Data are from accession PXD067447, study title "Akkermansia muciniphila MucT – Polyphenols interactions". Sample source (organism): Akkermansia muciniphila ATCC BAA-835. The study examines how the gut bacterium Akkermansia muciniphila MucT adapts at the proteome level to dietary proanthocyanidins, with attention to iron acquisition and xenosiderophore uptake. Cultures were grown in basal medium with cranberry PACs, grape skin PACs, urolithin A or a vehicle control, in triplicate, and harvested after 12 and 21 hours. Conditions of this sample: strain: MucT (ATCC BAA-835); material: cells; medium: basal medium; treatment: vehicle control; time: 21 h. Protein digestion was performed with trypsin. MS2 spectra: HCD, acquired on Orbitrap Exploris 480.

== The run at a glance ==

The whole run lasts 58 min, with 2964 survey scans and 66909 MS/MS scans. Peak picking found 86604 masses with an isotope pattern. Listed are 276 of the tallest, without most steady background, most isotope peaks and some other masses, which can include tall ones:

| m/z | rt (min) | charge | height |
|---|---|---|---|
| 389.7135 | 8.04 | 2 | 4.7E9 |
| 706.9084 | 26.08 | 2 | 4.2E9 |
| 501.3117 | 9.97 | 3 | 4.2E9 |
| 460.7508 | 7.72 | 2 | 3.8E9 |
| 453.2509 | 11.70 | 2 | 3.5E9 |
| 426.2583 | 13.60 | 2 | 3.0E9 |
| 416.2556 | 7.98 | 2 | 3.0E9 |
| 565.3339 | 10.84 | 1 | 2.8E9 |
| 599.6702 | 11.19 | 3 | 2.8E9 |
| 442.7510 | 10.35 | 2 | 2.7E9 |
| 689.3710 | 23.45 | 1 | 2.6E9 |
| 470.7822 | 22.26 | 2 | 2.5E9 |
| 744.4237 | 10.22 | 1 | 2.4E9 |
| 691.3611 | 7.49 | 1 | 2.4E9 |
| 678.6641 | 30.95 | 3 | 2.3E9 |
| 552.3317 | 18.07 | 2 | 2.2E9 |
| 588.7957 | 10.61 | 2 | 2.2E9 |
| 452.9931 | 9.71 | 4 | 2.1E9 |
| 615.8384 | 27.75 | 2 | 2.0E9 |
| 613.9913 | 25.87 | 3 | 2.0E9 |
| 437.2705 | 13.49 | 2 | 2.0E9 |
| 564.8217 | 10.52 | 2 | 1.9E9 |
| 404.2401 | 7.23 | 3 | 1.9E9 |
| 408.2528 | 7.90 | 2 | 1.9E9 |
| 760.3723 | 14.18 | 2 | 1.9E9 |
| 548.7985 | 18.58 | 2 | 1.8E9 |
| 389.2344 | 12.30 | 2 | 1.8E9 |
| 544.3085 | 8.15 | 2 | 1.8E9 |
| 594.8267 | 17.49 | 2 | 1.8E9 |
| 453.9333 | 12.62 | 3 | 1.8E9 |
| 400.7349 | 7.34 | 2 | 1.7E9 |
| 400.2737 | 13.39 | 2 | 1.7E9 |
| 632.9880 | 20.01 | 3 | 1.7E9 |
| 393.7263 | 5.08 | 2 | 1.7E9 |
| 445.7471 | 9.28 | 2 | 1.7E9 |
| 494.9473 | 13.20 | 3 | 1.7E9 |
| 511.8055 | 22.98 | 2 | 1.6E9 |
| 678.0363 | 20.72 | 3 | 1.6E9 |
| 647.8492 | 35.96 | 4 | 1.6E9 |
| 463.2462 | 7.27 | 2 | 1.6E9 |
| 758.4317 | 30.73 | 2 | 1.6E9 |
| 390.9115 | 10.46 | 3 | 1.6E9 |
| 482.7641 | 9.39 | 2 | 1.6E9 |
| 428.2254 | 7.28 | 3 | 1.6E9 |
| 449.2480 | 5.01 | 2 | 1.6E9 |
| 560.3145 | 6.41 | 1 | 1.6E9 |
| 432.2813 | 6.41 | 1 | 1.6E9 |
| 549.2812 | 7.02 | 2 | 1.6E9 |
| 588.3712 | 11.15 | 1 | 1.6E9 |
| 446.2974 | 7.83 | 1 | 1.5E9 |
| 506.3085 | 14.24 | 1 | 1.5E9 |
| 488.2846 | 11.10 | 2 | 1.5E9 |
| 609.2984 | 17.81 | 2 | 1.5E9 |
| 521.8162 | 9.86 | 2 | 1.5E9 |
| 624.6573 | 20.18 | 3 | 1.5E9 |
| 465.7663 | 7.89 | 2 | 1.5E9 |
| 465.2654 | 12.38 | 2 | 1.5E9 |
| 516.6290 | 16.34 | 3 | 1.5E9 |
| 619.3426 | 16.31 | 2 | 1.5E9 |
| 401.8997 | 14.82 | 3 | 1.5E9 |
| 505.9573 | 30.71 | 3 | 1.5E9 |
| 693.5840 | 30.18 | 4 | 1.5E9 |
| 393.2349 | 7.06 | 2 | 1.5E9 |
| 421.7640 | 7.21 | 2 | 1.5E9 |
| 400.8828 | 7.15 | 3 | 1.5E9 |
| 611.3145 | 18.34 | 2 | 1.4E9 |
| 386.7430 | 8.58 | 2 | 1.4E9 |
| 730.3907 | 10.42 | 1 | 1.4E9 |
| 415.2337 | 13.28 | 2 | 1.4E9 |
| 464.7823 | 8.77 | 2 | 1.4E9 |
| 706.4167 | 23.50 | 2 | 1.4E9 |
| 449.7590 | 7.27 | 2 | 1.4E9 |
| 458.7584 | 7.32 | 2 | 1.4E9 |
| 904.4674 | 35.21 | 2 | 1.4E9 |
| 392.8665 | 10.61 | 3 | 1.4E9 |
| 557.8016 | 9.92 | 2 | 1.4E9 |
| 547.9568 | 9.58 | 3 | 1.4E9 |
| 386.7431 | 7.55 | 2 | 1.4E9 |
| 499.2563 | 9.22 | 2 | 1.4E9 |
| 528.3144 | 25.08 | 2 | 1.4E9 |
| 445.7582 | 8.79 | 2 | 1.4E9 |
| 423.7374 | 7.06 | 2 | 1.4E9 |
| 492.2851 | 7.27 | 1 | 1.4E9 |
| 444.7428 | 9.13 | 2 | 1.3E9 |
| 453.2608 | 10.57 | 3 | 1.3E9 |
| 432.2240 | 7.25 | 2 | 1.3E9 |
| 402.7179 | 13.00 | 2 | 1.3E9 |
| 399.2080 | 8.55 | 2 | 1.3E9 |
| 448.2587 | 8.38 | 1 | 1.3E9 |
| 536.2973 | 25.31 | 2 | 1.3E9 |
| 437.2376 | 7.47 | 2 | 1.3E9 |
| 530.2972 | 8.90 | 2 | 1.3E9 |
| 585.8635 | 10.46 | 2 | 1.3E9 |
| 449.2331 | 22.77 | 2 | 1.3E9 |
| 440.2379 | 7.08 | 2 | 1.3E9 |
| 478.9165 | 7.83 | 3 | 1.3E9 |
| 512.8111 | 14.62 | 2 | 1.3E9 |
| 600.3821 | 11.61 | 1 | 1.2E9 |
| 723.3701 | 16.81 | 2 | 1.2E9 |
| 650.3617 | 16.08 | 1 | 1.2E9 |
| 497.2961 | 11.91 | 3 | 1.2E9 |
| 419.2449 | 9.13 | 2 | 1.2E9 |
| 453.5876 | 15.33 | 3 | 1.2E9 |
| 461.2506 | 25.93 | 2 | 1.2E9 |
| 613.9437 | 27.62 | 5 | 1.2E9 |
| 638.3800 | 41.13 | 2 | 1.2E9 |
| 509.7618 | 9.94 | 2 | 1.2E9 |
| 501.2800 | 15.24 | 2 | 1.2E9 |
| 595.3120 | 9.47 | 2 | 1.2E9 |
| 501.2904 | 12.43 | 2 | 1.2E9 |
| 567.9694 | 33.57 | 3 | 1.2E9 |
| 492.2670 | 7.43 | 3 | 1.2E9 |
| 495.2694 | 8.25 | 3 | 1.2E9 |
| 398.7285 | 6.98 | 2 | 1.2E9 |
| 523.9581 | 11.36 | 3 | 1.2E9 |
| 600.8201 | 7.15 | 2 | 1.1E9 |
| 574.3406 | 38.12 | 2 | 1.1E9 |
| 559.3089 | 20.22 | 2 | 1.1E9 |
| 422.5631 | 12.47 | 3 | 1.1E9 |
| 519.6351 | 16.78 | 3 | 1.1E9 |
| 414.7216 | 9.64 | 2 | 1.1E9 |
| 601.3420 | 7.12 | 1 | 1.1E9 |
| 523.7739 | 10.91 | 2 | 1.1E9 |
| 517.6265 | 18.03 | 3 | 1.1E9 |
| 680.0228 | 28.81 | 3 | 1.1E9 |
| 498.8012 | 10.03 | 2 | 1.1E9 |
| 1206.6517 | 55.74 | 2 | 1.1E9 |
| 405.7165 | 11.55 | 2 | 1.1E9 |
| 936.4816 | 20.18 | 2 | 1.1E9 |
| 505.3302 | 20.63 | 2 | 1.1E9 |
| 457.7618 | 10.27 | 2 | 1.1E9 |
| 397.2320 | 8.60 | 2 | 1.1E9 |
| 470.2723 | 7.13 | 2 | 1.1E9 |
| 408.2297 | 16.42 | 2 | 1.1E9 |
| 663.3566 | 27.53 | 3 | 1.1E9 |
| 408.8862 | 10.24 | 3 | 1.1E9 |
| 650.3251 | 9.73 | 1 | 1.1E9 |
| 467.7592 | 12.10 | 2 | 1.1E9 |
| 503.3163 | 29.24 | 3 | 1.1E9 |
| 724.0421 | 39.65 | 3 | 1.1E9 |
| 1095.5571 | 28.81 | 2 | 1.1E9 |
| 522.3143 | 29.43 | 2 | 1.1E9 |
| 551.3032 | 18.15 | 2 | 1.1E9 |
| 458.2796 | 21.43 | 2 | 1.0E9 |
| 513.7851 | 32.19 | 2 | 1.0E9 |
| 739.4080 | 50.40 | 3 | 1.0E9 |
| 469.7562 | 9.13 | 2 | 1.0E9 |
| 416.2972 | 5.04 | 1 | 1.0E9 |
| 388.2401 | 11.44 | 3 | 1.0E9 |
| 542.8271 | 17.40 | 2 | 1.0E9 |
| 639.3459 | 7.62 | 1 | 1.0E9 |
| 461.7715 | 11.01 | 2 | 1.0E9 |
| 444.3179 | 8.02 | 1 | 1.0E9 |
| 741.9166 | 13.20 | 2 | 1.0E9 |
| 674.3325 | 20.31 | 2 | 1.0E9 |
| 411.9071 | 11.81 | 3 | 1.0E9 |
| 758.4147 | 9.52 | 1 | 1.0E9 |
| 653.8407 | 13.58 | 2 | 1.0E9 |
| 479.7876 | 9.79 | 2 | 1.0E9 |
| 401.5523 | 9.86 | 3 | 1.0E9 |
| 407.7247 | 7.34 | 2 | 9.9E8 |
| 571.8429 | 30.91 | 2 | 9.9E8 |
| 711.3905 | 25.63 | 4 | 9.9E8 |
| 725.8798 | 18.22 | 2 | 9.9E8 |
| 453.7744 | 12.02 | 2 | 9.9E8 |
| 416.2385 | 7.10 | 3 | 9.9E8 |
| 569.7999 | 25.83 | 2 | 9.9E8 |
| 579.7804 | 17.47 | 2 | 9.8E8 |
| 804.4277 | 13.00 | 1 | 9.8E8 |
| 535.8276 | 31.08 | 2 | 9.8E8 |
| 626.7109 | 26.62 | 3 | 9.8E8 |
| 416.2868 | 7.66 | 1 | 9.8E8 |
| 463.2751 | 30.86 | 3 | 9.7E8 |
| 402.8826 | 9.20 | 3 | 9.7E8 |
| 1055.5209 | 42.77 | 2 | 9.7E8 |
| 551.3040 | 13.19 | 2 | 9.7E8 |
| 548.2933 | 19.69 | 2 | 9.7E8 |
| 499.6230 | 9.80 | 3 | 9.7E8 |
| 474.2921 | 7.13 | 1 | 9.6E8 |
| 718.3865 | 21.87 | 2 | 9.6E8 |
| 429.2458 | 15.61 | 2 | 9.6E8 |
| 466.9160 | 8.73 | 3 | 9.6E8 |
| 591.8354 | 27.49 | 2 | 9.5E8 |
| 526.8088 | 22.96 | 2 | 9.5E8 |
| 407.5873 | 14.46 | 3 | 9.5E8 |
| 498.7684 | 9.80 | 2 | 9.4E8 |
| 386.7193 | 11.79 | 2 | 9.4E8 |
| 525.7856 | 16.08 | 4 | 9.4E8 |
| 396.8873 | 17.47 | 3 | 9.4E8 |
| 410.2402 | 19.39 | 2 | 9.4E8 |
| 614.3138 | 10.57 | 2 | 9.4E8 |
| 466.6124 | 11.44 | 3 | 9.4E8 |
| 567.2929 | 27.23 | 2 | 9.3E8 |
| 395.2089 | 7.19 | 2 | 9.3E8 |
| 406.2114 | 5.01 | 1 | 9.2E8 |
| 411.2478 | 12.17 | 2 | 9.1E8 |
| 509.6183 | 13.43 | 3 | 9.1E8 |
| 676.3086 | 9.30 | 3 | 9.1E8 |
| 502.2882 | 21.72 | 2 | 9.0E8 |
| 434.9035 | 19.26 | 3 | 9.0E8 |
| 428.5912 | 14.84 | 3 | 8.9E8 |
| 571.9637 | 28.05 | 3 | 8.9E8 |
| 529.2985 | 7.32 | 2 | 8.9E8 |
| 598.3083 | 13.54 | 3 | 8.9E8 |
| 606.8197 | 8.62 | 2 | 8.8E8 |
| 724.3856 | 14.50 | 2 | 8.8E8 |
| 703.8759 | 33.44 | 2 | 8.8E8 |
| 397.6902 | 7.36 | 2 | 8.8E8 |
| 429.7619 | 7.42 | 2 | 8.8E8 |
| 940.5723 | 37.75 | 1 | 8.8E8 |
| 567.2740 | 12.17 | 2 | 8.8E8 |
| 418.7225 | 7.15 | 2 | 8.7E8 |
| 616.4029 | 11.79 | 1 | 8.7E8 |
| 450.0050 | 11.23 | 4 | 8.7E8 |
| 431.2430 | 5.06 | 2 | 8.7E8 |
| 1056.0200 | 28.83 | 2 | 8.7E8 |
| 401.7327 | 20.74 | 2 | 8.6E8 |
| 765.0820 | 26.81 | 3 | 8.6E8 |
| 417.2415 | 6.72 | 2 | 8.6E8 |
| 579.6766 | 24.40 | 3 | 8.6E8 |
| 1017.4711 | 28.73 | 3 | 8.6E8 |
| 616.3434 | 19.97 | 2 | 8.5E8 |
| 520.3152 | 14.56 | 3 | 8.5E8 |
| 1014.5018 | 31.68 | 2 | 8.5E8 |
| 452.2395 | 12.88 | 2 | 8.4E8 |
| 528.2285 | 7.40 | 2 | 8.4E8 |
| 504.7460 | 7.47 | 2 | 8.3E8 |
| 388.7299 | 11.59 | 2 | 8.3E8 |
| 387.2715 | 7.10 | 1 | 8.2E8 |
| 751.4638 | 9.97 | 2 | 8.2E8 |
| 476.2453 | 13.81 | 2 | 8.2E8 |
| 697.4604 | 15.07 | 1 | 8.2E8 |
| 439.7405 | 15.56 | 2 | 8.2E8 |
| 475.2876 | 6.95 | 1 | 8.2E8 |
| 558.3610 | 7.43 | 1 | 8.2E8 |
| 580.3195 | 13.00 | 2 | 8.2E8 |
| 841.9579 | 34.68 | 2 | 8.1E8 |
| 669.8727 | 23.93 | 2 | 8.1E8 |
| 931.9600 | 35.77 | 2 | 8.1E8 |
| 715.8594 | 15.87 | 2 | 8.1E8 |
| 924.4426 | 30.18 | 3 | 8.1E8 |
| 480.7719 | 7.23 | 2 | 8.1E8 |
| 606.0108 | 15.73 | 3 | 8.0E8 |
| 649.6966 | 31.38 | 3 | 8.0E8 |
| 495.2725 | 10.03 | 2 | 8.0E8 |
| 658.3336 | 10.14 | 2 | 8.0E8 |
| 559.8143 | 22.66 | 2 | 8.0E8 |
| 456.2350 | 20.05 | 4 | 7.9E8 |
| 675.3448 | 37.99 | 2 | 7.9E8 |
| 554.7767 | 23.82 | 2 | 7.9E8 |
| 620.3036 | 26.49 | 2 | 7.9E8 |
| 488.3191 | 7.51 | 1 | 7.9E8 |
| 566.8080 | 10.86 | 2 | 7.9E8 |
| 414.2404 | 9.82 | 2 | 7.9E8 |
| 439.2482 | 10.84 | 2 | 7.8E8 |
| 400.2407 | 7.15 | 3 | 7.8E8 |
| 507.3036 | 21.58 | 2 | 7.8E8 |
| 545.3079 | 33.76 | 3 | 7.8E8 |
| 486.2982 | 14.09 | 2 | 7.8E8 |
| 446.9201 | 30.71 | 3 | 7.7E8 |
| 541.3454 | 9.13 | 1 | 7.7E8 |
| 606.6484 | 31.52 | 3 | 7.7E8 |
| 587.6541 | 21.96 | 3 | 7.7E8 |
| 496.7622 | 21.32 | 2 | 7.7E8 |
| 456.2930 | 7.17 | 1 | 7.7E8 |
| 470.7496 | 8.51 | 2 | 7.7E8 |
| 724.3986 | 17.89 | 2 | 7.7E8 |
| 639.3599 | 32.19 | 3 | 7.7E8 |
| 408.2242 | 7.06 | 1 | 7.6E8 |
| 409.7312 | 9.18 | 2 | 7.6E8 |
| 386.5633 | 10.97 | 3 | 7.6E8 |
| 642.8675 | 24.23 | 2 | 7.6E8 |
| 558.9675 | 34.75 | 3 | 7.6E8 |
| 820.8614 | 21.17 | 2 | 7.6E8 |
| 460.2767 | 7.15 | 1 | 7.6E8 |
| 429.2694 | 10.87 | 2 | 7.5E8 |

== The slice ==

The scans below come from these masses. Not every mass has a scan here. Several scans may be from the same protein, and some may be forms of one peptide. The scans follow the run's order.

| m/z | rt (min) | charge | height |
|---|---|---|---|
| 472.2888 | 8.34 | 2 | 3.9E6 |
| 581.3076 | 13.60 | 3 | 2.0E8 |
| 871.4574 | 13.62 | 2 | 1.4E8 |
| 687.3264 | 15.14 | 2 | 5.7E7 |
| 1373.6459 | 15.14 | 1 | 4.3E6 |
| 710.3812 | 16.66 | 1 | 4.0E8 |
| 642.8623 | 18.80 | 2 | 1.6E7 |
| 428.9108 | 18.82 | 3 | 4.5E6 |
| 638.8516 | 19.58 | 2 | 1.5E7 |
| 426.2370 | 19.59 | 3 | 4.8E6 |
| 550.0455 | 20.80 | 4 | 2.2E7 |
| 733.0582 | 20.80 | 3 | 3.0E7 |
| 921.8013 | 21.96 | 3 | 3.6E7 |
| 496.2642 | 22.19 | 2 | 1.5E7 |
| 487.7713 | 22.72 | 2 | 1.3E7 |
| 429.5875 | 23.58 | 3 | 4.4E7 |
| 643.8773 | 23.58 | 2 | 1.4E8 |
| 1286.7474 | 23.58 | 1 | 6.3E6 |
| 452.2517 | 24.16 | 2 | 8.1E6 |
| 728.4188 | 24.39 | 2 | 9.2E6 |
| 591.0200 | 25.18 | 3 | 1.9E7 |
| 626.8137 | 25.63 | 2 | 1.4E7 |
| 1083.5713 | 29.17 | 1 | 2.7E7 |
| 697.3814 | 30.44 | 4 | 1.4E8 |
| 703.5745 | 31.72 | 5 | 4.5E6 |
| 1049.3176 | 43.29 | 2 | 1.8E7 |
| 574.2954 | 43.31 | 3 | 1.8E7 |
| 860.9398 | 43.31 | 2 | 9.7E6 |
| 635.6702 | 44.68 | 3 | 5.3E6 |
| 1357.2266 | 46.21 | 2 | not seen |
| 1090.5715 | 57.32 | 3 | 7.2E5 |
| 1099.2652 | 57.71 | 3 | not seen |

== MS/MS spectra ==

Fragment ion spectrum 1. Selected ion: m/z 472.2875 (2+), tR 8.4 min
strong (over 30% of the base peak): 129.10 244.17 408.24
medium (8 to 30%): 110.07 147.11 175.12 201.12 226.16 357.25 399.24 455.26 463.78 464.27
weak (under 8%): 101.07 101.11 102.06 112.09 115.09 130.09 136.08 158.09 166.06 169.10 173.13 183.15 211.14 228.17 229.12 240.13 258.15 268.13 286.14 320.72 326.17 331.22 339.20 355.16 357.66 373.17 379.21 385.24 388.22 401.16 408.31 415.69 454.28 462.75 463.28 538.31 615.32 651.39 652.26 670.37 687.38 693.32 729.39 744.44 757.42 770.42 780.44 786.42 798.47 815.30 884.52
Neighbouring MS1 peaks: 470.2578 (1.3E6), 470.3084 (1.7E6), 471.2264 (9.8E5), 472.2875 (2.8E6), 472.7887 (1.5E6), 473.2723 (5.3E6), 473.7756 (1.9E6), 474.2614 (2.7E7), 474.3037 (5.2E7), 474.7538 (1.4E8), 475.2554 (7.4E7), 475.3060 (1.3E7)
Best hit: unknown

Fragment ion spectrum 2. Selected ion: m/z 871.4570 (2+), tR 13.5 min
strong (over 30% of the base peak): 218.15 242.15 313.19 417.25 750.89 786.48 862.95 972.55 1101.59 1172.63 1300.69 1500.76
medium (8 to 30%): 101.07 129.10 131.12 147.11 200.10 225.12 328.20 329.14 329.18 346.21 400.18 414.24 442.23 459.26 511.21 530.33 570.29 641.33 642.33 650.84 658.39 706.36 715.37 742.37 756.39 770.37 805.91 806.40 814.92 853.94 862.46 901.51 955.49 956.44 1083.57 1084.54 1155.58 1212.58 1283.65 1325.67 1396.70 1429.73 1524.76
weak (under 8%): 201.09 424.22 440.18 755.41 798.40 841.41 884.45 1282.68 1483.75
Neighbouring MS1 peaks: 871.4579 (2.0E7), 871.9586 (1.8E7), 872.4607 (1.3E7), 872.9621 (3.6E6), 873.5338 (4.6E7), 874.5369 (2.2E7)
Best hit: LQAEQAEADKQIAQAK - 99%
Protein: Flotillin-like protein FloA (floA, B2UQ16)
Ion assignments: imm. Q = 101.07; y1-H2O = 129.10; y1 = 147.11; internal QA = 200.10; internal AE = 201.09; y2 = 218.15; b2-NH3 = 225.12; b2 = 242.15; b3 = 313.19; y3-H2O = 328.20; internal QAE = 329.14; y3-NH3 = 329.18; y3 = 346.21; a4 = 414.24; y4 = 417.25; b4-H2O = 424.22; b4 = 442.23; y5 = 530.33; b5 = 570.29; b6 = 641.33; y12-NH3^2 = 642.33; y12^2 = 650.84; y6 = 658.39; y13-H2O^2 = 706.36; y13^2 = 715.37; y14-NH3^2 = 742.37; y14^2 = 750.89; b7 = 770.37; y7 = 786.48; b15^2 = 798.40; y15-H2O^2 = 805.91; y15-NH3^2 = 806.40; y15^2 = 814.92; b8 = 841.41; parent-H2O^2 = 862.46; parent-NH3^2 = 862.95; y8 = 901.51; b9 = 956.44; y9 = 972.55; y10-H2O = 1083.57; y10 = 1101.59; y11 = 1172.63; b11 = 1212.58; y12-H2O = 1282.68; y12-NH3 = 1283.65; y12 = 1300.69; b12 = 1325.67; b13 = 1396.70; y13 = 1429.73; y14-NH3 = 1483.75; y14 = 1500.76; b14 = 1524.76

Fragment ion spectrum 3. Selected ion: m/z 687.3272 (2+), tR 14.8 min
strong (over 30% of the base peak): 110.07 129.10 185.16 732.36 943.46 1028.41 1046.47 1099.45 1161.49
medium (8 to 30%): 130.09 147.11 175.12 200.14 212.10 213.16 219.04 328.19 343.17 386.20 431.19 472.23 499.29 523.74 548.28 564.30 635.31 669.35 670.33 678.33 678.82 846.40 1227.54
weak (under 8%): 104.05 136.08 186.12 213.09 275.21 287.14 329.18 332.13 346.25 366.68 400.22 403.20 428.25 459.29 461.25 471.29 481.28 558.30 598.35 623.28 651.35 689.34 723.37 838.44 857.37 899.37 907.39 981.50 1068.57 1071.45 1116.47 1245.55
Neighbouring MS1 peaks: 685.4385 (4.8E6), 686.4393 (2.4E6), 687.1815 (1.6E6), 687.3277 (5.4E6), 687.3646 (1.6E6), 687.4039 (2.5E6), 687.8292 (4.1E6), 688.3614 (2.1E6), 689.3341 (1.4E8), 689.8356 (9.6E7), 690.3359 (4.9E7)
Best hit: VIDCPNPSSGQTR - 99%
Protein: Flotillin-like protein FloA (floA, B2UQ16)
Ion assignments: y1 = 175.12; a2 = 185.16; internal PN = 212.10; b2 = 213.16; internal DC = 219.04; internal GQT = 287.14; b3 = 328.19; internal IDC = 332.13; y7^2 = 366.68; a4 = 403.20; b4 = 431.19; y4 = 461.25; y9^2 = 472.23; y10^2 = 523.74; y5 = 548.28; y6 = 635.31; y7 = 732.36; y8 = 846.40; y9 = 943.46; y10 = 1046.47; y11 = 1161.49

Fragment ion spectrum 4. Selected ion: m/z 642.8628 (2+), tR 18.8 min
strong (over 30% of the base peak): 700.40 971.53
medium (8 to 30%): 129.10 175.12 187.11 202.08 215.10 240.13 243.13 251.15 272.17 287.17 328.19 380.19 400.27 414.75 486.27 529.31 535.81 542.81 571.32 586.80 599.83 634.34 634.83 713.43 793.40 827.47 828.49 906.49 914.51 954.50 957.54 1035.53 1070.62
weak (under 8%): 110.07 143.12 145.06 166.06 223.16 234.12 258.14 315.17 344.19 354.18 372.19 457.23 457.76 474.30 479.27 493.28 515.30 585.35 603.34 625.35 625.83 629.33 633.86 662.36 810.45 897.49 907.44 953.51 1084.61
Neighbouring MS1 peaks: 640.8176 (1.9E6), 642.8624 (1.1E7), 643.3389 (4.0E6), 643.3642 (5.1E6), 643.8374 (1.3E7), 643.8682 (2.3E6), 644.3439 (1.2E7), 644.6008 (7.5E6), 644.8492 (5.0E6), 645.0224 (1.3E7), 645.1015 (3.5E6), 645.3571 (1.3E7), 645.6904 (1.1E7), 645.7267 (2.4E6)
Best hit: DVLEKPEVISR - 99%
Protein: Flotillin-like protein FloA (floA, B2UQ16)
Ion assignments: y1 = 175.12; a2 = 187.11; b2 = 215.10; b3 = 328.19; y7^2 = 414.75; b4 = 457.23; y4 = 474.30; y8^2 = 479.27; y9^2 = 535.81; y10^2 = 585.35; y5 = 603.34; parent-H2O^2 = 633.86; parent-NH3^2 = 634.34; y6 = 700.40; b7-H2O = 793.40; y7 = 828.49; y8 = 957.54; y9 = 1070.62

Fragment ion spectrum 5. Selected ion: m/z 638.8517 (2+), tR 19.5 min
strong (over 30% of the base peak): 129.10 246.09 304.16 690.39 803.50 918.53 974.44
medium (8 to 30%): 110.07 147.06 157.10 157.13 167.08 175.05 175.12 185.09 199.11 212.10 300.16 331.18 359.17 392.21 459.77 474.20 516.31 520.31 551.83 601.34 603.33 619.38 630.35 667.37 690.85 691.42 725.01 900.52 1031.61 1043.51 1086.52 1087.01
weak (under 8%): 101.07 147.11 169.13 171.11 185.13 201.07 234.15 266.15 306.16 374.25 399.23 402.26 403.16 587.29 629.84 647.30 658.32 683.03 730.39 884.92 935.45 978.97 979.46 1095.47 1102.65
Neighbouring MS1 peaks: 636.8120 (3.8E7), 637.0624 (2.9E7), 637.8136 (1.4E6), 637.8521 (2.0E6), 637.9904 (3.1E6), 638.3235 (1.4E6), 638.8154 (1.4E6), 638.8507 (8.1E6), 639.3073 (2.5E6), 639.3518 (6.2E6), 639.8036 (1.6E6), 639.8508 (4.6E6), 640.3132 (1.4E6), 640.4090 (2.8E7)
Best hit: ACAIDLAVKGTSK - 99%
Protein: Flotillin-like protein FloA (floA, B2UQ16)
Ion assignments: y1-H2O = 129.10; a2 = 147.06; y1 = 147.11; internal AI-CO = 157.13; internal AV = 171.11; b2 = 175.05; internal AI = 185.13; y2 = 234.15; b3 = 246.09; internal AID = 300.16; a4 = 331.18; b4 = 359.17; y4 = 392.21; internal DLAV = 399.23; y8^2 = 402.26; internal CAID = 403.16; y9^2 = 459.77; b5 = 474.20; y10^2 = 516.31; y5 = 520.31; y11^2 = 551.83; b6 = 587.29; y12^2 = 603.33; y6 = 619.38; parent-H2O^2 = 629.84; parent-H2O^2 iso1 = 630.35; b7 = 658.32; y8 = 803.50; y9-H2O = 900.52; y9 = 918.53; y10 = 1031.61; y11 = 1102.65

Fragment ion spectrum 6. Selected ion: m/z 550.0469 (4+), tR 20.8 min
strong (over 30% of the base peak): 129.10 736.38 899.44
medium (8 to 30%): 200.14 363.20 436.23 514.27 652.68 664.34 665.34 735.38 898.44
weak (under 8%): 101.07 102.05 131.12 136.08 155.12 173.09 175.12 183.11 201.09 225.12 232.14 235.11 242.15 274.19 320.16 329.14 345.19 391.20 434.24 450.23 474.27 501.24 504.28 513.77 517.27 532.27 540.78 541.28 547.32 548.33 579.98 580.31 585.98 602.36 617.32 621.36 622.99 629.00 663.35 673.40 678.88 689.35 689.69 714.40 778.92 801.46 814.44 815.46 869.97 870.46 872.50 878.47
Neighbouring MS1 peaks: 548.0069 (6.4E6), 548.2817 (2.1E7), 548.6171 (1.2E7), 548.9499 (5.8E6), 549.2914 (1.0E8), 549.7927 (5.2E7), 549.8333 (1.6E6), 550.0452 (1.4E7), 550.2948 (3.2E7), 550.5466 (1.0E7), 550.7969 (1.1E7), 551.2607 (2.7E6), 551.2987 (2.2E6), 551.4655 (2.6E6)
Compared with scan 2, the neutral mass is about 455.26 Da heavier. Recurring here: scan 2's b2. Shifted by that mass, divided by the ion's charge: that scan's y1 to 602.36 (y5 here), y2 to 673.40 (y6 here), y3 to 801.46 (y7 here), y4 to 872.50 (y8 here), y12^2 to 878.47 (y16^2 here).
Best hit: LQAEQAEADKQIAQAKAEVR - 90%
Protein: Flotillin-like protein FloA (floA, B2UQ16)
Ion assignments: imm. Q = 101.07; imm. E = 102.05; y1 = 175.12; b2-NH3 = 225.12; b2 = 242.15; y2 = 274.19; y4 = 474.27; y10-H2O^2 = 548.33; y16^3 = 585.98; y5 = 602.36; y11^2 = 621.36; y17^3 = 629.00; y18^3 = 652.68; y6 = 673.40; y12^2 = 678.88; y13^2 = 714.40; y14^2 = 778.92; y7 = 801.46; y15^2 = 814.44; y8 = 872.50; y16^2 = 878.47

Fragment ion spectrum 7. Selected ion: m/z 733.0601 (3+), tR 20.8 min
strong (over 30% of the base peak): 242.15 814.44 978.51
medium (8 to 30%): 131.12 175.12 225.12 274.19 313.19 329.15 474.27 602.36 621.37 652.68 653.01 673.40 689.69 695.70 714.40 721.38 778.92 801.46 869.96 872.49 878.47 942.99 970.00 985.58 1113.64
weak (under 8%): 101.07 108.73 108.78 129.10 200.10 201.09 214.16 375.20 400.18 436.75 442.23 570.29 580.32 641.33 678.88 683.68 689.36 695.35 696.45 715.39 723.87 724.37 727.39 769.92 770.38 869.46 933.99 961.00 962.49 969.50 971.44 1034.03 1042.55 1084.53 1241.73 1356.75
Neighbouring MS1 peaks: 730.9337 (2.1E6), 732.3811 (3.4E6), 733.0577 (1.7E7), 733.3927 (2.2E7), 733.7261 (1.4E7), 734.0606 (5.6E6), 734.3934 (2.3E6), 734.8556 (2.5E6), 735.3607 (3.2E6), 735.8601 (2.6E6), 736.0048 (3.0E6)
Same neutral mass as scan 6, at another charge and at about the same time. Shared peaks include scan 6's y8, y11^2, y12^2, y13^2, y14^2, y15^2, y16^2 and y18^3.
Best hit: LQAEQAEADKQIAQAKAEVR - 99%
Protein: Flotillin-like protein FloA (floA, B2UQ16)
Ion assignments: imm. Q = 101.07; y1 = 175.12; internal QA = 200.10; internal AE = 201.09; a2 = 214.16; b2-NH3 = 225.12; b2 = 242.15; y2 = 274.19; b3 = 313.19; internal QAE = 329.15; internal AEQA = 400.18; y8^2 = 436.75; b4 = 442.23; y4 = 474.27; b5 = 570.29; y5 = 602.36; y11^2 = 621.37; b6 = 641.33; y18^3 = 652.68; y18^3 iso1 = 653.01; y6 = 673.40; y12^2 = 678.88; y13^2 = 714.40; parent-NH3^3 = 727.39; y14-H2O^2 = 769.92; y14^2 = 778.92; y7 = 801.46; y15^2 = 814.44; y16-H2O^2 = 869.46; y16-NH3^2 = 869.96; y8 = 872.49; y16^2 = 878.47; y17-H2O^2 = 933.99; y17^2 = 942.99; b18^2 = 962.49; y18-H2O^2 = 969.50; y18-NH3^2 = 970.00; y18^2 = 978.51; y9 = 985.58; y19-NH3^2 = 1034.03; y19^2 = 1042.55; b10 = 1084.53; y10 = 1113.64; y11 = 1241.73; y12 = 1356.75

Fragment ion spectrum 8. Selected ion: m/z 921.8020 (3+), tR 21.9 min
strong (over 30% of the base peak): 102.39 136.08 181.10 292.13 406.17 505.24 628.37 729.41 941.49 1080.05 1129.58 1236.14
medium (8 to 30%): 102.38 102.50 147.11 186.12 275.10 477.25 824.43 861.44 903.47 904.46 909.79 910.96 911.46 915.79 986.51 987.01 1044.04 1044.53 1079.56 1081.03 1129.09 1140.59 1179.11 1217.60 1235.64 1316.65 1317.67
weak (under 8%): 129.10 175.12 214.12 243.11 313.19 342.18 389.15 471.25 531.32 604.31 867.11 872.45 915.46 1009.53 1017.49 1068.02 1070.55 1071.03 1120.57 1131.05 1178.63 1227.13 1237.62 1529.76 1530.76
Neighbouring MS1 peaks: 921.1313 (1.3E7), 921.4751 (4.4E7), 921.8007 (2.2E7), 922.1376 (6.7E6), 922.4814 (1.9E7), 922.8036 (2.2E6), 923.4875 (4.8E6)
Best hit: YQNVVADTK[Acetyl]MRDSIAKPDASPSSIK - 80%; else YQNVVADTKMRDSIAK[Acetyl]PDASPSSIK - 5%
Localization is not certain.
Protein: a variant or close relative of Flotillin-like protein FloA (floA, B2UQ16)
Ion assignments for the first candidate: y1-H2O = 129.10; imm. Y = 136.08; y1 = 147.11; b2-NH3 = 275.10; b2 = 292.13; internal NVV = 313.19; internal QNV = 342.18; b3-NH3 = 389.15; b3 = 406.17; a4 = 477.25; b4 = 505.24; y5 = 531.32; b5 = 604.31; parent-H2O^3 = 915.79

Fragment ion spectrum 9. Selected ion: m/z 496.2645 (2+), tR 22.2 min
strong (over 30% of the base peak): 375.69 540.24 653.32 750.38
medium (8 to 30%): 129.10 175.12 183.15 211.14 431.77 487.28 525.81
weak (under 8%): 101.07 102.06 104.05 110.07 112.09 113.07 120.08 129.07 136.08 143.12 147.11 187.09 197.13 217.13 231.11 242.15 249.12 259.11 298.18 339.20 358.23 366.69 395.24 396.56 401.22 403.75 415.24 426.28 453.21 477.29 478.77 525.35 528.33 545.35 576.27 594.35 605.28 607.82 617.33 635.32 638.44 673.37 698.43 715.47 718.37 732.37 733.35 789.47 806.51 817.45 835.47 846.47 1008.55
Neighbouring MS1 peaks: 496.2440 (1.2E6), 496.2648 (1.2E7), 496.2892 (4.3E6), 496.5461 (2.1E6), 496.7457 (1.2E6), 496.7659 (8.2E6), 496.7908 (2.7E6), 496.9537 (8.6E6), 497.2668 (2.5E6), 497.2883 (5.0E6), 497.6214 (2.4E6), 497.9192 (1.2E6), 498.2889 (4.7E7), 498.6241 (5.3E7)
Best hit: AGIPLSYDR - 99%
Protein: Flotillin-like protein FloA (floA, B2UQ16)
Ion assignments: a2 = 101.07; imm. R-NH3 = 112.09; b2 = 129.07; imm. Y = 136.08; y1 = 175.12; internal IP-CO = 183.15; internal IP = 211.14; b3 = 242.15; internal PLS = 298.18; b4 = 339.20; y6-H2O^2 = 366.69; y6^2 = 375.69; y3 = 453.21; y4 = 540.24; internal PLSYD = 576.27; y5-H2O = 635.32; y5 = 653.32; y6-H2O = 732.37; y6-NH3 = 733.35; y6 = 750.38
Probably mixed in: ARVVVLLEEKKLTEEAR (4+), giving b4 = 426.28; b5 = 525.35; y5 = 605.28; b6 = 638.44; y6 = 718.37; y7 = 846.47

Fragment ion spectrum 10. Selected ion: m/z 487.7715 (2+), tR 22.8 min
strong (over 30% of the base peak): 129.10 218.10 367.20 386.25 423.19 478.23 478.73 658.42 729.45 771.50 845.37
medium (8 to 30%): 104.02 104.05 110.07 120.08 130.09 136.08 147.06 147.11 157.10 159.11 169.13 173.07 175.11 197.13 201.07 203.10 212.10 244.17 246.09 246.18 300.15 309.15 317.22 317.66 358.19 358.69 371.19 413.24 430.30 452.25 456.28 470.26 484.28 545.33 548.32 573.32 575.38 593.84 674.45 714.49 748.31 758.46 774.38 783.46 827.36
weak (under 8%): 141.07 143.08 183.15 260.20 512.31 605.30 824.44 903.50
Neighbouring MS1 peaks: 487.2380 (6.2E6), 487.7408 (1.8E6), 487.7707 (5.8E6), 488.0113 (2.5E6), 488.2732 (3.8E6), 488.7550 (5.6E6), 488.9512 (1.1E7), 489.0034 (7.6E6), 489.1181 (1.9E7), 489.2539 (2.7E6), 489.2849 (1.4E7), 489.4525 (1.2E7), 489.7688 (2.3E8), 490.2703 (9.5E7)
Compared with scan 5, the neutral mass is about 302.16 Da lighter. Recurring here: that scan's y1. Shifted by that mass, divided by the ion's charge: that scan's y6 to 317.22 (y3 here), y10 to 729.45 (y7 here), y12^2 to 452.25 (y8^2 here).
Best hit: AC[Propionamide]AIDLAVK - 90%
Protein: Flotillin-like protein FloA (floA, B2UQ16)
Ion assignments: y1-H2O = 129.10; y1-NH3 = 130.09; y1 = 147.11; a2 = 218.10; b2 = 246.09; y2 = 246.18; internal AID = 300.15; y3 = 317.22; internal AIDL = 413.24; y4 = 430.30; y8^2 = 452.25; y5 = 545.33; y6 = 658.42; y7 = 729.45; y8 = 903.50

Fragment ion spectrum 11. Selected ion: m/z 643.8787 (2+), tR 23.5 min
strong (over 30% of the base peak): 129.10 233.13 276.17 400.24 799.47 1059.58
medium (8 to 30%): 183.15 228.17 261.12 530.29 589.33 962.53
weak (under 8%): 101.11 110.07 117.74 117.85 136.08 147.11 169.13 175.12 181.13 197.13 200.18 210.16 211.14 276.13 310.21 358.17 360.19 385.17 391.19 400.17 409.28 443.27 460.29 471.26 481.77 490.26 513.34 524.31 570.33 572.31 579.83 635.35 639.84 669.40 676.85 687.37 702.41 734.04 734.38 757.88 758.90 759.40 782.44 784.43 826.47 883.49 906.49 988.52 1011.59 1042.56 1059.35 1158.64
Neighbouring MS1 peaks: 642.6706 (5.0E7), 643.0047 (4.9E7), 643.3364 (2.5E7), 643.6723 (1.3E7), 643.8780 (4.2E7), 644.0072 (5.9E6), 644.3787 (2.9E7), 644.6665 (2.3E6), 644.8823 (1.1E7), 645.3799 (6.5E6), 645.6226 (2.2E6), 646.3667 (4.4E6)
Best hit: KVPYPLVVDTR - 99%
Protein: Flotillin-like protein FloA (floA, B2UQ16)
Ion assignments: a1 = 101.11; imm. Y = 136.08; internal VP-CO = 169.13; y1 = 175.12; internal VP = 197.13; a2 = 200.18; b2-H2O = 210.16; b2-NH3 = 211.14; b2 = 228.17; internal PY-CO = 233.13; internal PY = 261.12; y2 = 276.17; internal PLV = 310.21; internal PYP = 358.17; internal VPY = 360.19; y3 = 391.19; y7^2 = 400.24; internal PLVV = 409.28; b4-NH3 = 471.26; y8^2 = 481.77; y4 = 490.26; internal PLVVD = 524.31; y9^2 = 530.29; internal PYPLV = 570.33; y5-NH3 = 572.31; y10^2 = 579.83; y5 = 589.33; internal PYPLVV = 669.40; y6 = 702.41; y7-NH3 = 782.44; y7 = 799.47; y8 = 962.53; b9 = 1011.59; y9-NH3 = 1042.56; y9 = 1059.58; y10 = 1158.64

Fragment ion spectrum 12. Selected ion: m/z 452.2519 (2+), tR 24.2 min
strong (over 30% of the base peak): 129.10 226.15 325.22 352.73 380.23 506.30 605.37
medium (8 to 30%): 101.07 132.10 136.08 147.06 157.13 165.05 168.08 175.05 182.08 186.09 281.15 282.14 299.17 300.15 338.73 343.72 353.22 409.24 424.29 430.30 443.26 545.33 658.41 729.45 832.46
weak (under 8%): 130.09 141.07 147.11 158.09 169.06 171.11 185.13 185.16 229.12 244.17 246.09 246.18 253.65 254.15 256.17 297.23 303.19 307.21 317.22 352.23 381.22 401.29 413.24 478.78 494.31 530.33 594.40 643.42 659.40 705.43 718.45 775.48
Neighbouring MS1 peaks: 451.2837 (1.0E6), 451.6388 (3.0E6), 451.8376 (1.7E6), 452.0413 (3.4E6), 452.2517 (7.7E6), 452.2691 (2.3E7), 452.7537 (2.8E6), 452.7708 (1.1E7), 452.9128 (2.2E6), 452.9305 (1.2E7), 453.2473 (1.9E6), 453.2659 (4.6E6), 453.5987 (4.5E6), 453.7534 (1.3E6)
Relative to scan 10, this peptide measures about 71.04 Da lighter. Shared peaks include scan 10's y1, y2, y3, y4, y5, y6 and y7. Shifted by that mass: scan 10's b2 to 175.05, y8 to 832.46.
Best hit: ACAIDLAVK - 99%
Protein: Flotillin-like protein FloA (floA, B2UQ16)
Ion assignments: y1-H2O = 129.10; y1-NH3 = 130.09; a2 = 147.06; y1 = 147.11; b2 = 175.05; b3 = 246.09; y2 = 246.18; y3 = 317.22; y4 = 430.30; y5 = 545.33; y6 = 658.41; y7 = 729.45; y8 = 832.46
Probably mixed in: QGLVPKVY (2+), giving y1 = 182.08; b2 = 186.09; b3 = 299.17; y3 = 409.24; y4 = 506.30; y6 = 718.45

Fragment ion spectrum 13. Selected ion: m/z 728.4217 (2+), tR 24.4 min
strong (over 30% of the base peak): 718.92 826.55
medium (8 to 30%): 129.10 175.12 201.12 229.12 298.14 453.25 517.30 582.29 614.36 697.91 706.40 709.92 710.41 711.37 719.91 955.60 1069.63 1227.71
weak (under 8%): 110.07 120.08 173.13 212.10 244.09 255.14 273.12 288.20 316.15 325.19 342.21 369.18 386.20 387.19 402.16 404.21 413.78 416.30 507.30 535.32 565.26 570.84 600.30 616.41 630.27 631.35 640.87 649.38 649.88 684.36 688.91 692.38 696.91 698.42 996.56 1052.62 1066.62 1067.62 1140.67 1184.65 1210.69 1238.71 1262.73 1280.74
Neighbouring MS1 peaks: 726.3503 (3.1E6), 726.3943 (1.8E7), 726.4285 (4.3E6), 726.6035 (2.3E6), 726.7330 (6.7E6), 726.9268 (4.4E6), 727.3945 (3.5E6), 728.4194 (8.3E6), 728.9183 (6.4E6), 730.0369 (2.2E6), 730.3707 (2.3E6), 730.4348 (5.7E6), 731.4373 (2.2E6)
Best hit: TVLEAVRTSINPR - 90%
Protein: Flotillin-like protein FloA (floA, B2UQ16)
Ion assignments: a2 = 173.13; y1 = 175.12; b2 = 201.12; y2-NH3 = 255.14; y9^2 = 507.30; parent-NH3^2 = 719.91; y9-NH3 = 996.56; b10-H2O = 1052.62; b11 = 1184.65; y11-NH3 = 1238.71

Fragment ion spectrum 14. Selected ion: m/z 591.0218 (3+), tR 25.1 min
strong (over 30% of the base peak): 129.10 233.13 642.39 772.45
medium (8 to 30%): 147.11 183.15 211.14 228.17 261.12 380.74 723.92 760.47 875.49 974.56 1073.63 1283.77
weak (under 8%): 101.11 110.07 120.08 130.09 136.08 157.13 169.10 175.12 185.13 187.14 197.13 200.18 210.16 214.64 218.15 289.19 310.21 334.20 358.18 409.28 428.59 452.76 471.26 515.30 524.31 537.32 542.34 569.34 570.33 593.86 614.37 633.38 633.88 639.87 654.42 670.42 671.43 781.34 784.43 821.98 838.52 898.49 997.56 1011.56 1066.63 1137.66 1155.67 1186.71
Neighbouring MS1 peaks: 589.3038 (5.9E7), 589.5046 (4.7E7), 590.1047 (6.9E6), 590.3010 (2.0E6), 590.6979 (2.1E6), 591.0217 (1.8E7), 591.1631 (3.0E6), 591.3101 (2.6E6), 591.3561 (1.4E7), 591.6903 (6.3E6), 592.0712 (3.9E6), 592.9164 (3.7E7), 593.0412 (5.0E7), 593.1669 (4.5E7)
Against scan 11, this peptide measures about 484.30 Da heavier. The peaks in common include scan 11's b2. Moved by the same mass: scan 11's y2 to 760.47 (y7 here), y3 to 875.49 (y8 here), y4 to 974.56 (y9 here), y5 to 1073.63 (y10 here), y6 to 1186.71 (y11 here).
Best hit: KVPYPLVVDTRITAAK - 99%
Protein: Flotillin-like protein FloA (floA, B2UQ16)
Ion assignments: a1 = 101.11; y1-H2O = 129.10; y1-NH3 = 130.09; imm. Y = 136.08; y1 = 147.11; internal VP = 197.13; a2 = 200.18; b2-H2O = 210.16; b2-NH3 = 211.14; y2 = 218.15; b2 = 228.17; internal PY-CO = 233.13; internal PY = 261.12; y3 = 289.19; internal PLV = 310.21; internal PYP = 358.18; y7^2 = 380.74; internal PLVV = 409.28; b4-NH3 = 471.26; y14^3 = 515.30; internal PLVVD = 524.31; y10^2 = 537.32; internal PYPLV = 570.33; y11^2 = 593.86; y12-H2O^2 = 633.38; y12-H2O^2 iso1 = 633.88; y12^2 = 642.39; y13^2 = 723.92; y7 = 760.47; y14^2 = 772.45; y15^2 = 821.98; y8 = 875.49; y9 = 974.56; y10 = 1073.63; y11 = 1186.71; y12 = 1283.77

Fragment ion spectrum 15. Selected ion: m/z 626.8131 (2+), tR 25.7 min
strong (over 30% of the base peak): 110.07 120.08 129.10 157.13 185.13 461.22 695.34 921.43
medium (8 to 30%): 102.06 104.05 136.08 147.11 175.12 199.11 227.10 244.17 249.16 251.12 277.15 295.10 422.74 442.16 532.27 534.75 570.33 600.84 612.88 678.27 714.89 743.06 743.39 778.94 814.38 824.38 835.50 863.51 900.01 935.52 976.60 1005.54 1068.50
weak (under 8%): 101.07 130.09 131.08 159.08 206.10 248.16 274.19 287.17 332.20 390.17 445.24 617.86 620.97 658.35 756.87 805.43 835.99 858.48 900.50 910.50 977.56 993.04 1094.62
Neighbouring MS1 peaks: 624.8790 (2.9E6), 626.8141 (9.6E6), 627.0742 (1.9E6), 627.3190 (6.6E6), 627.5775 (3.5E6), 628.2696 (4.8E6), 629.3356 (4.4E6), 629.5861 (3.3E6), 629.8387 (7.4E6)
Best hit: ALFPEYSSNPK - 99%
Protein: Periplasmic solute binding protein (Amuc_0053, B2ULB0)
Ion assignments: imm. E = 102.06; imm. F = 120.08; y1-H2O = 129.10; y1-NH3 = 130.09; imm. Y = 136.08; y1 = 147.11; a2 = 157.13; b2 = 185.13; internal PE-CO = 199.11; internal PE = 227.10; y2 = 244.17; b3 = 332.20; internal PEY = 390.17; y4 = 445.24; y8^2 = 461.22; y5 = 532.27; y9^2 = 534.75; internal PEYSSN = 678.27; y6 = 695.34; y7 = 824.38; y8 = 921.43; y9 = 1068.50

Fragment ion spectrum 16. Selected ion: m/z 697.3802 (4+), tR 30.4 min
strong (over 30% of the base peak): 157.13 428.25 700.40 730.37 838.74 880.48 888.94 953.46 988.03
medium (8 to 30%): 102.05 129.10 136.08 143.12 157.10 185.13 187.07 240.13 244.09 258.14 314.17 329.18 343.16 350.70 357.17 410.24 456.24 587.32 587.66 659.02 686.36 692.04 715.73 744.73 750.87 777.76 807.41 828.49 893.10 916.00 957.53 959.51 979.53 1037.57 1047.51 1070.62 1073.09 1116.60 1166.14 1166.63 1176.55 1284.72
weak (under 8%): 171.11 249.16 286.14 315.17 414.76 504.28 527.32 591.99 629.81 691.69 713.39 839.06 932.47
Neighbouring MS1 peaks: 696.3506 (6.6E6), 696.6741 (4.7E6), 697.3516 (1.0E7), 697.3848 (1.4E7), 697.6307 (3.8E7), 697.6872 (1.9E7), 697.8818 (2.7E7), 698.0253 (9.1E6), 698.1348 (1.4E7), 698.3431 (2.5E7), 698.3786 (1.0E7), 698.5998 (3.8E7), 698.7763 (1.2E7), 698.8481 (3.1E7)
Relative to scan 4, the neutral mass is about 1501.78 Da heavier. The peaks in common include that scan's y6, y7, y7^2, y8 and y9.
Best hit: VGEGIVSAVGSAPSYKDVLEKPEVISR - 99%
Protein: Flotillin-like protein FloA (floA, B2UQ16)
Ion assignments: imm. E = 102.05; a2 = 129.10; imm. Y = 136.08; internal GI-CO = 143.12; b2 = 157.10; internal GI = 171.11; internal GE = 187.07; internal GEG = 244.09; a3 = 258.14; b3 = 286.14; a4 = 315.17; b4 = 343.16; y6^2 = 350.70; y7^2 = 414.76; a5 = 428.25; b5 = 456.24; y15^3 = 587.32; y15^3 iso1 = 587.66; y18^3 = 659.02; y19^3 = 692.04; y6 = 700.40; b8 = 713.39; y20^3 = 715.73; y21^3 = 744.73; y22^3 = 777.76; y7 = 828.49; y15^2 = 880.48; y16^2 = 916.00; y8 = 957.53; y17^2 = 959.51; y18-NH3^2 = 979.53; y18^2 = 988.03; y19^2 = 1037.57; y9 = 1070.62; y20^2 = 1073.09; y21^2 = 1116.60; y22^2 = 1166.14; y11 = 1284.72

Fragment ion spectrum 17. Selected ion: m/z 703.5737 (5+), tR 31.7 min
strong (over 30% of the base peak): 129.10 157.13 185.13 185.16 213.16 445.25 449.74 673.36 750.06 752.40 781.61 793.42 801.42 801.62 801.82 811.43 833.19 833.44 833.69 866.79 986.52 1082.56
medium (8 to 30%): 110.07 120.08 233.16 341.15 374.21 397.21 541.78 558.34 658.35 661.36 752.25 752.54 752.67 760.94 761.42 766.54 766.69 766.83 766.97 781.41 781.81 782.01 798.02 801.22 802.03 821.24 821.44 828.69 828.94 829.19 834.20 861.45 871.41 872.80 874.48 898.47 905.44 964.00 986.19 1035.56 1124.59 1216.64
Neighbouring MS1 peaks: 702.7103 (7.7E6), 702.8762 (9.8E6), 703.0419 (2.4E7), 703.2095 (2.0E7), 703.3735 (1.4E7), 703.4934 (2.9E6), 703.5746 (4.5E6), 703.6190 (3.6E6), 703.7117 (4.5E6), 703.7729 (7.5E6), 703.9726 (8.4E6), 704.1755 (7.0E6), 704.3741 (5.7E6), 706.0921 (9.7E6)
Best hit: AIGGSRVQVADLLRPNGNLHSFEPSPQDIAAAGR - 85%
Protein: Periplasmic solute binding protein (Amuc_0053, B2ULB0)
Ion assignments: imm. H = 110.07; imm. F = 120.08; a2 = 157.13; b2 = 185.13; internal PQD = 341.15; y4 = 374.21; y5 = 445.25; y9^2 = 449.74; y11^2 = 541.78; y6 = 558.34; y7 = 673.36; y8 = 801.42; b23^3 = 811.43; b25^3 = 872.80; y9 = 898.47; y17^2 = 905.44; y11 = 1082.56; b23^2 = 1216.64

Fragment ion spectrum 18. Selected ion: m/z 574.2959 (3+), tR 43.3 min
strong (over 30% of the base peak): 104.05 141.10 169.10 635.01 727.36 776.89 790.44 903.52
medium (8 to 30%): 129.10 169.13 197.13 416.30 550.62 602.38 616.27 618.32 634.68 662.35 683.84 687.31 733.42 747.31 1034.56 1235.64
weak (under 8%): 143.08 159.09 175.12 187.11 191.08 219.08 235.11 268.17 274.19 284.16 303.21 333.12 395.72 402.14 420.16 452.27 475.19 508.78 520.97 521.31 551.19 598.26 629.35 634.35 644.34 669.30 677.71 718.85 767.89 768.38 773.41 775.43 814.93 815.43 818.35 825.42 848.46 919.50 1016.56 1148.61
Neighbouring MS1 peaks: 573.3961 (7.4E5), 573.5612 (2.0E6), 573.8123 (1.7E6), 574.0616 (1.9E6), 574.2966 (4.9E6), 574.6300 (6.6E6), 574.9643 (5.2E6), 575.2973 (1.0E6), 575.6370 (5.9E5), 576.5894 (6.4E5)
Best hit: APVSMSNMLGMWLRK - 99%
Protein: Flotillin-like protein FloA (floA, B2UQ16)
Ion assignments: imm. M = 104.05; y1-H2O = 129.10; a2 = 141.10; imm. W = 159.09; b2 = 169.10; internal PV-CO = 169.13; internal VS = 187.11; internal SM-CO = 191.08; internal PV = 197.13; internal SM = 219.08; b3 = 268.17; internal PVS = 284.16; y2 = 303.21; internal MSN = 333.12; y6^2 = 395.72; y3 = 416.30; internal SMSN = 420.16; y7^2 = 452.27; y14^3 = 550.62; y4 = 602.38; internal PVSMSN = 616.27; y10^2 = 618.32; b7-H2O = 669.30; y11^2 = 683.84; b7 = 687.31; y12-NH3^2 = 718.85; y12^2 = 727.36; y5 = 733.42; y13-H2O^2 = 767.89; y13-NH3^2 = 768.38; y6-NH3 = 773.41; y13^2 = 776.89; y6 = 790.44; b8 = 818.35; y14^2 = 825.42; y7 = 903.52; y8 = 1034.56; y9 = 1148.61; y10 = 1235.64

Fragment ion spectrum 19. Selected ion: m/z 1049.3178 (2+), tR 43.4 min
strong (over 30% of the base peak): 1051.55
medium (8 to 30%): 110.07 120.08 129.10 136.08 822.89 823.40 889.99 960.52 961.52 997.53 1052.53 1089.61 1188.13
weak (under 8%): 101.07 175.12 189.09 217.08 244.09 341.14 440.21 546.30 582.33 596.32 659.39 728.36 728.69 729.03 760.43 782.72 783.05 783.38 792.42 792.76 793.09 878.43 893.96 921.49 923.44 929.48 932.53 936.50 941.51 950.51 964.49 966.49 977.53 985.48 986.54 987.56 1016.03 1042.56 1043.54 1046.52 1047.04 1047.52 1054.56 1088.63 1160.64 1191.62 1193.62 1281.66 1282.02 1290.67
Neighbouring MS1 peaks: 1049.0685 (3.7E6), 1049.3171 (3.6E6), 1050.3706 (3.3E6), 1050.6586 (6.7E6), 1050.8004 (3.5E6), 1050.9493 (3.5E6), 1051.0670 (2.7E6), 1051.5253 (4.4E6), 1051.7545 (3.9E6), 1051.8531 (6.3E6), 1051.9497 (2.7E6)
Best hit: unknown

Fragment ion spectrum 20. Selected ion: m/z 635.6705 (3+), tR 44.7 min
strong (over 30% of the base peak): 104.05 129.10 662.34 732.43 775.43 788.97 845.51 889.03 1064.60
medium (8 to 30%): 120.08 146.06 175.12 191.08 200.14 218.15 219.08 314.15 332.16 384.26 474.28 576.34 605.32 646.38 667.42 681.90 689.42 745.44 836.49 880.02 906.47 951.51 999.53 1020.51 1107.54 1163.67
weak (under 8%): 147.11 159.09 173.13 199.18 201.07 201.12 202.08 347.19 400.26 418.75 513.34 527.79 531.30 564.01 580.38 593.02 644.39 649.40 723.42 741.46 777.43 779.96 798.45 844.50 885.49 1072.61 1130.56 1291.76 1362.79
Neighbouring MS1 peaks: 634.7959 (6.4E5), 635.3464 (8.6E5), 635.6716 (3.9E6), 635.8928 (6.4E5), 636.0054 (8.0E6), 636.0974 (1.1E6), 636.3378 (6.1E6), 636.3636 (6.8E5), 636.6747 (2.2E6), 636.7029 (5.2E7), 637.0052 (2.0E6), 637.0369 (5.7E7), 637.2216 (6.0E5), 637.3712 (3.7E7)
Best hit: LAKAPVSMSNMLGMWLR - 99%
Protein: Flotillin-like protein FloA (floA, B2UQ16)
Ion assignments: imm. M = 104.05; imm. W = 159.09; y1 = 175.12; b4 = 384.26; y3 = 474.28; b6 = 580.38; y4 = 605.32; b7-H2O = 649.40; y5 = 662.34; b7 = 667.42; y6 = 775.43; b8 = 798.45; b9 = 885.49; y7 = 906.47; b10 = 999.53; y8 = 1020.51; y9 = 1107.54

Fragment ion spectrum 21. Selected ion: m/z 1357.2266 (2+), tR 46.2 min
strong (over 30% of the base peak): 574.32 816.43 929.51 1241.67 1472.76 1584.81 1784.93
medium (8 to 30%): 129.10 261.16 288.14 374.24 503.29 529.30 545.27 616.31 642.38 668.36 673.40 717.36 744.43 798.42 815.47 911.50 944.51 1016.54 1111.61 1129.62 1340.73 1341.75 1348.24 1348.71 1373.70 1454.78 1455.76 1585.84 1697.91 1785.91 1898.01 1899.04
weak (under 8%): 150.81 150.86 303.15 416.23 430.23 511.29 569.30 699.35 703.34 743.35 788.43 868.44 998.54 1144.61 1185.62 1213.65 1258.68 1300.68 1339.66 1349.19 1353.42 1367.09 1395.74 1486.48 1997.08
Best hit: not identified

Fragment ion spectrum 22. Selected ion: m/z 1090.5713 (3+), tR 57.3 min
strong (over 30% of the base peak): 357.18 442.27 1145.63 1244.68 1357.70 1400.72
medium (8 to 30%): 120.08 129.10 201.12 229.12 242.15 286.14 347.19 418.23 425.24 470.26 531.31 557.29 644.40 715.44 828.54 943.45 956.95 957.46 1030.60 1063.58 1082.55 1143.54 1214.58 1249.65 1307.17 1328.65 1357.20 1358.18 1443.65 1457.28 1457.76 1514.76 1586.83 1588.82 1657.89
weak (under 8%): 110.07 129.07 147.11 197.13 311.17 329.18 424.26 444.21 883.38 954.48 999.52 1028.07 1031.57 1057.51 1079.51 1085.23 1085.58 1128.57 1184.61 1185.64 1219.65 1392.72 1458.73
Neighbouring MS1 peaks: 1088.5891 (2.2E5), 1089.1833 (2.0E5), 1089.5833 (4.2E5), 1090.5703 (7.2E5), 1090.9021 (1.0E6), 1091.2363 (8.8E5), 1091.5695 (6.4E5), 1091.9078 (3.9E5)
Best hit: AGLDISTDELEAHFLAGGDIVDCVLALIAAEK - 90%
Protein: Flotillin-like protein FloA (floA, B2UQ16)
Ion assignments: imm. H = 110.07; imm. F = 120.08; b2 = 129.07; y1-H2O = 129.10; y1 = 147.11; internal IS = 201.12; internal LD = 229.12; b3 = 242.15; internal GLD = 286.14; y3-H2O = 329.18; y3 = 347.19; b4 = 357.18; y4 = 418.23; a5 = 442.27; b5 = 470.26; y5 = 531.31; b6 = 557.29; y6 = 644.40; y7 = 715.44; b19^2 = 956.95; b19^2 iso1 = 957.46; y20^2 = 1028.07; y10 = 1030.60; y21^2 = 1063.58; y11 = 1145.63; y23^2 = 1184.61; y12 = 1244.68; y26^2 = 1357.20; y26^2 iso1 = 1357.70; y27^2 = 1400.72; y29^2 = 1514.76; y16 = 1586.83; y17 = 1657.89

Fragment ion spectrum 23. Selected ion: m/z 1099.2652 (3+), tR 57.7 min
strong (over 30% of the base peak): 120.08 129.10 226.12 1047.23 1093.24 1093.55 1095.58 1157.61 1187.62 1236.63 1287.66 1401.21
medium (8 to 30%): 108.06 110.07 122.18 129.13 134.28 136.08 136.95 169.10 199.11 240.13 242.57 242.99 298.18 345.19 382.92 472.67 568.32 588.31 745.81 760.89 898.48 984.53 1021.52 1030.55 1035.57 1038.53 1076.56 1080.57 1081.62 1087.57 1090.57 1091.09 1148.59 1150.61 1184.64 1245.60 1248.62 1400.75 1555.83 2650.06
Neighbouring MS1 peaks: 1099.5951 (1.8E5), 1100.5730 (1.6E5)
Best hit: no confident match

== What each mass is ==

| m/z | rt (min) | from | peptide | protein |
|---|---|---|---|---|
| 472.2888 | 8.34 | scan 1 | unassigned | - |
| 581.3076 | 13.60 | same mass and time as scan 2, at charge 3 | LQAEQAEADKQIAQAK | floA |
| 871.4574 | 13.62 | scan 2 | LQAEQAEADKQIAQAK | floA |
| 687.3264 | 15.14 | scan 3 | VIDCPNPSSGQTR | floA |
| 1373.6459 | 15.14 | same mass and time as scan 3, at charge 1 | VIDCPNPSSGQTR | floA |
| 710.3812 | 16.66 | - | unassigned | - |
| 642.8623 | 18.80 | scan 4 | DVLEKPEVISR | floA |
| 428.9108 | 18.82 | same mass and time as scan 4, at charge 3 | DVLEKPEVISR | floA |
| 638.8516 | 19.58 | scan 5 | ACAIDLAVKGTSK | floA |
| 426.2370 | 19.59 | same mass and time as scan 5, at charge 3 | ACAIDLAVKGTSK | floA |
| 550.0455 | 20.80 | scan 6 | LQAEQAEADKQIAQAKAEVR | floA |
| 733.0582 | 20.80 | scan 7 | LQAEQAEADKQIAQAKAEVR | floA |
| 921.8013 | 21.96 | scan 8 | YQNVVADTK[Acetyl]MRDSIAKPDASPSSIK (site uncertain) | a variant or close relative of floA |
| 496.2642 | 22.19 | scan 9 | AGIPLSYDR | floA |
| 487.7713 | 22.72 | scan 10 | AC[Propionamide]AIDLAVK | floA |
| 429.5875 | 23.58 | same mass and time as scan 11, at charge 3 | KVPYPLVVDTR | floA |
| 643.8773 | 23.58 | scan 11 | KVPYPLVVDTR | floA |
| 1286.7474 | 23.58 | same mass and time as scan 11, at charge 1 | KVPYPLVVDTR | floA |
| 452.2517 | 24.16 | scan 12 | ACAIDLAVK | floA |
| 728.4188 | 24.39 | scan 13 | TVLEAVRTSINPR | floA |
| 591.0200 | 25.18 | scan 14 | KVPYPLVVDTRITAAK | floA |
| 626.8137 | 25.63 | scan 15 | ALFPEYSSNPK | Periplasmic solute binding protein (B2ULB0) |
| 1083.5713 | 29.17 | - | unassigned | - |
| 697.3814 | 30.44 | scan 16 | VGEGIVSAVGSAPSYKDVLEKPEVISR | floA |
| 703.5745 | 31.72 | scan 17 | AIGGSRVQVADLLRPNGNLHSFEPSPQDIAAAGR | Periplasmic solute binding protein (B2ULB0) |
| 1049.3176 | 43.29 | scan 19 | unassigned | - |
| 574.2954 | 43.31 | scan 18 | APVSMSNMLGMWLRK | floA |
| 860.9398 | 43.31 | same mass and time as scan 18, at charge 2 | APVSMSNMLGMWLRK | floA |
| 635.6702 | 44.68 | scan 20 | LAKAPVSMSNMLGMWLR | floA |
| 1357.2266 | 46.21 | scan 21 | unassigned | - |
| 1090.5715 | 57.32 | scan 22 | AGLDISTDELEAHFLAGGDIVDCVLALIAAEK | floA |
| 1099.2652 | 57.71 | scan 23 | unassigned | - |

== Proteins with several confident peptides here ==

- Scans 2, 3, 4, 5, 6, 7, 8, 9, 10, 11, 12, 13, 14, 16, 18, 20 and 22: 15 peptides of Flotillin-like protein FloA (floA, B2UQ16) or of its close relatives.
- Scans 15 and 17: 2 peptides of Periplasmic solute binding protein (Amuc_0053, B2ULB0). These scans cover residues 45-78 and 253-263 of its 313 residues.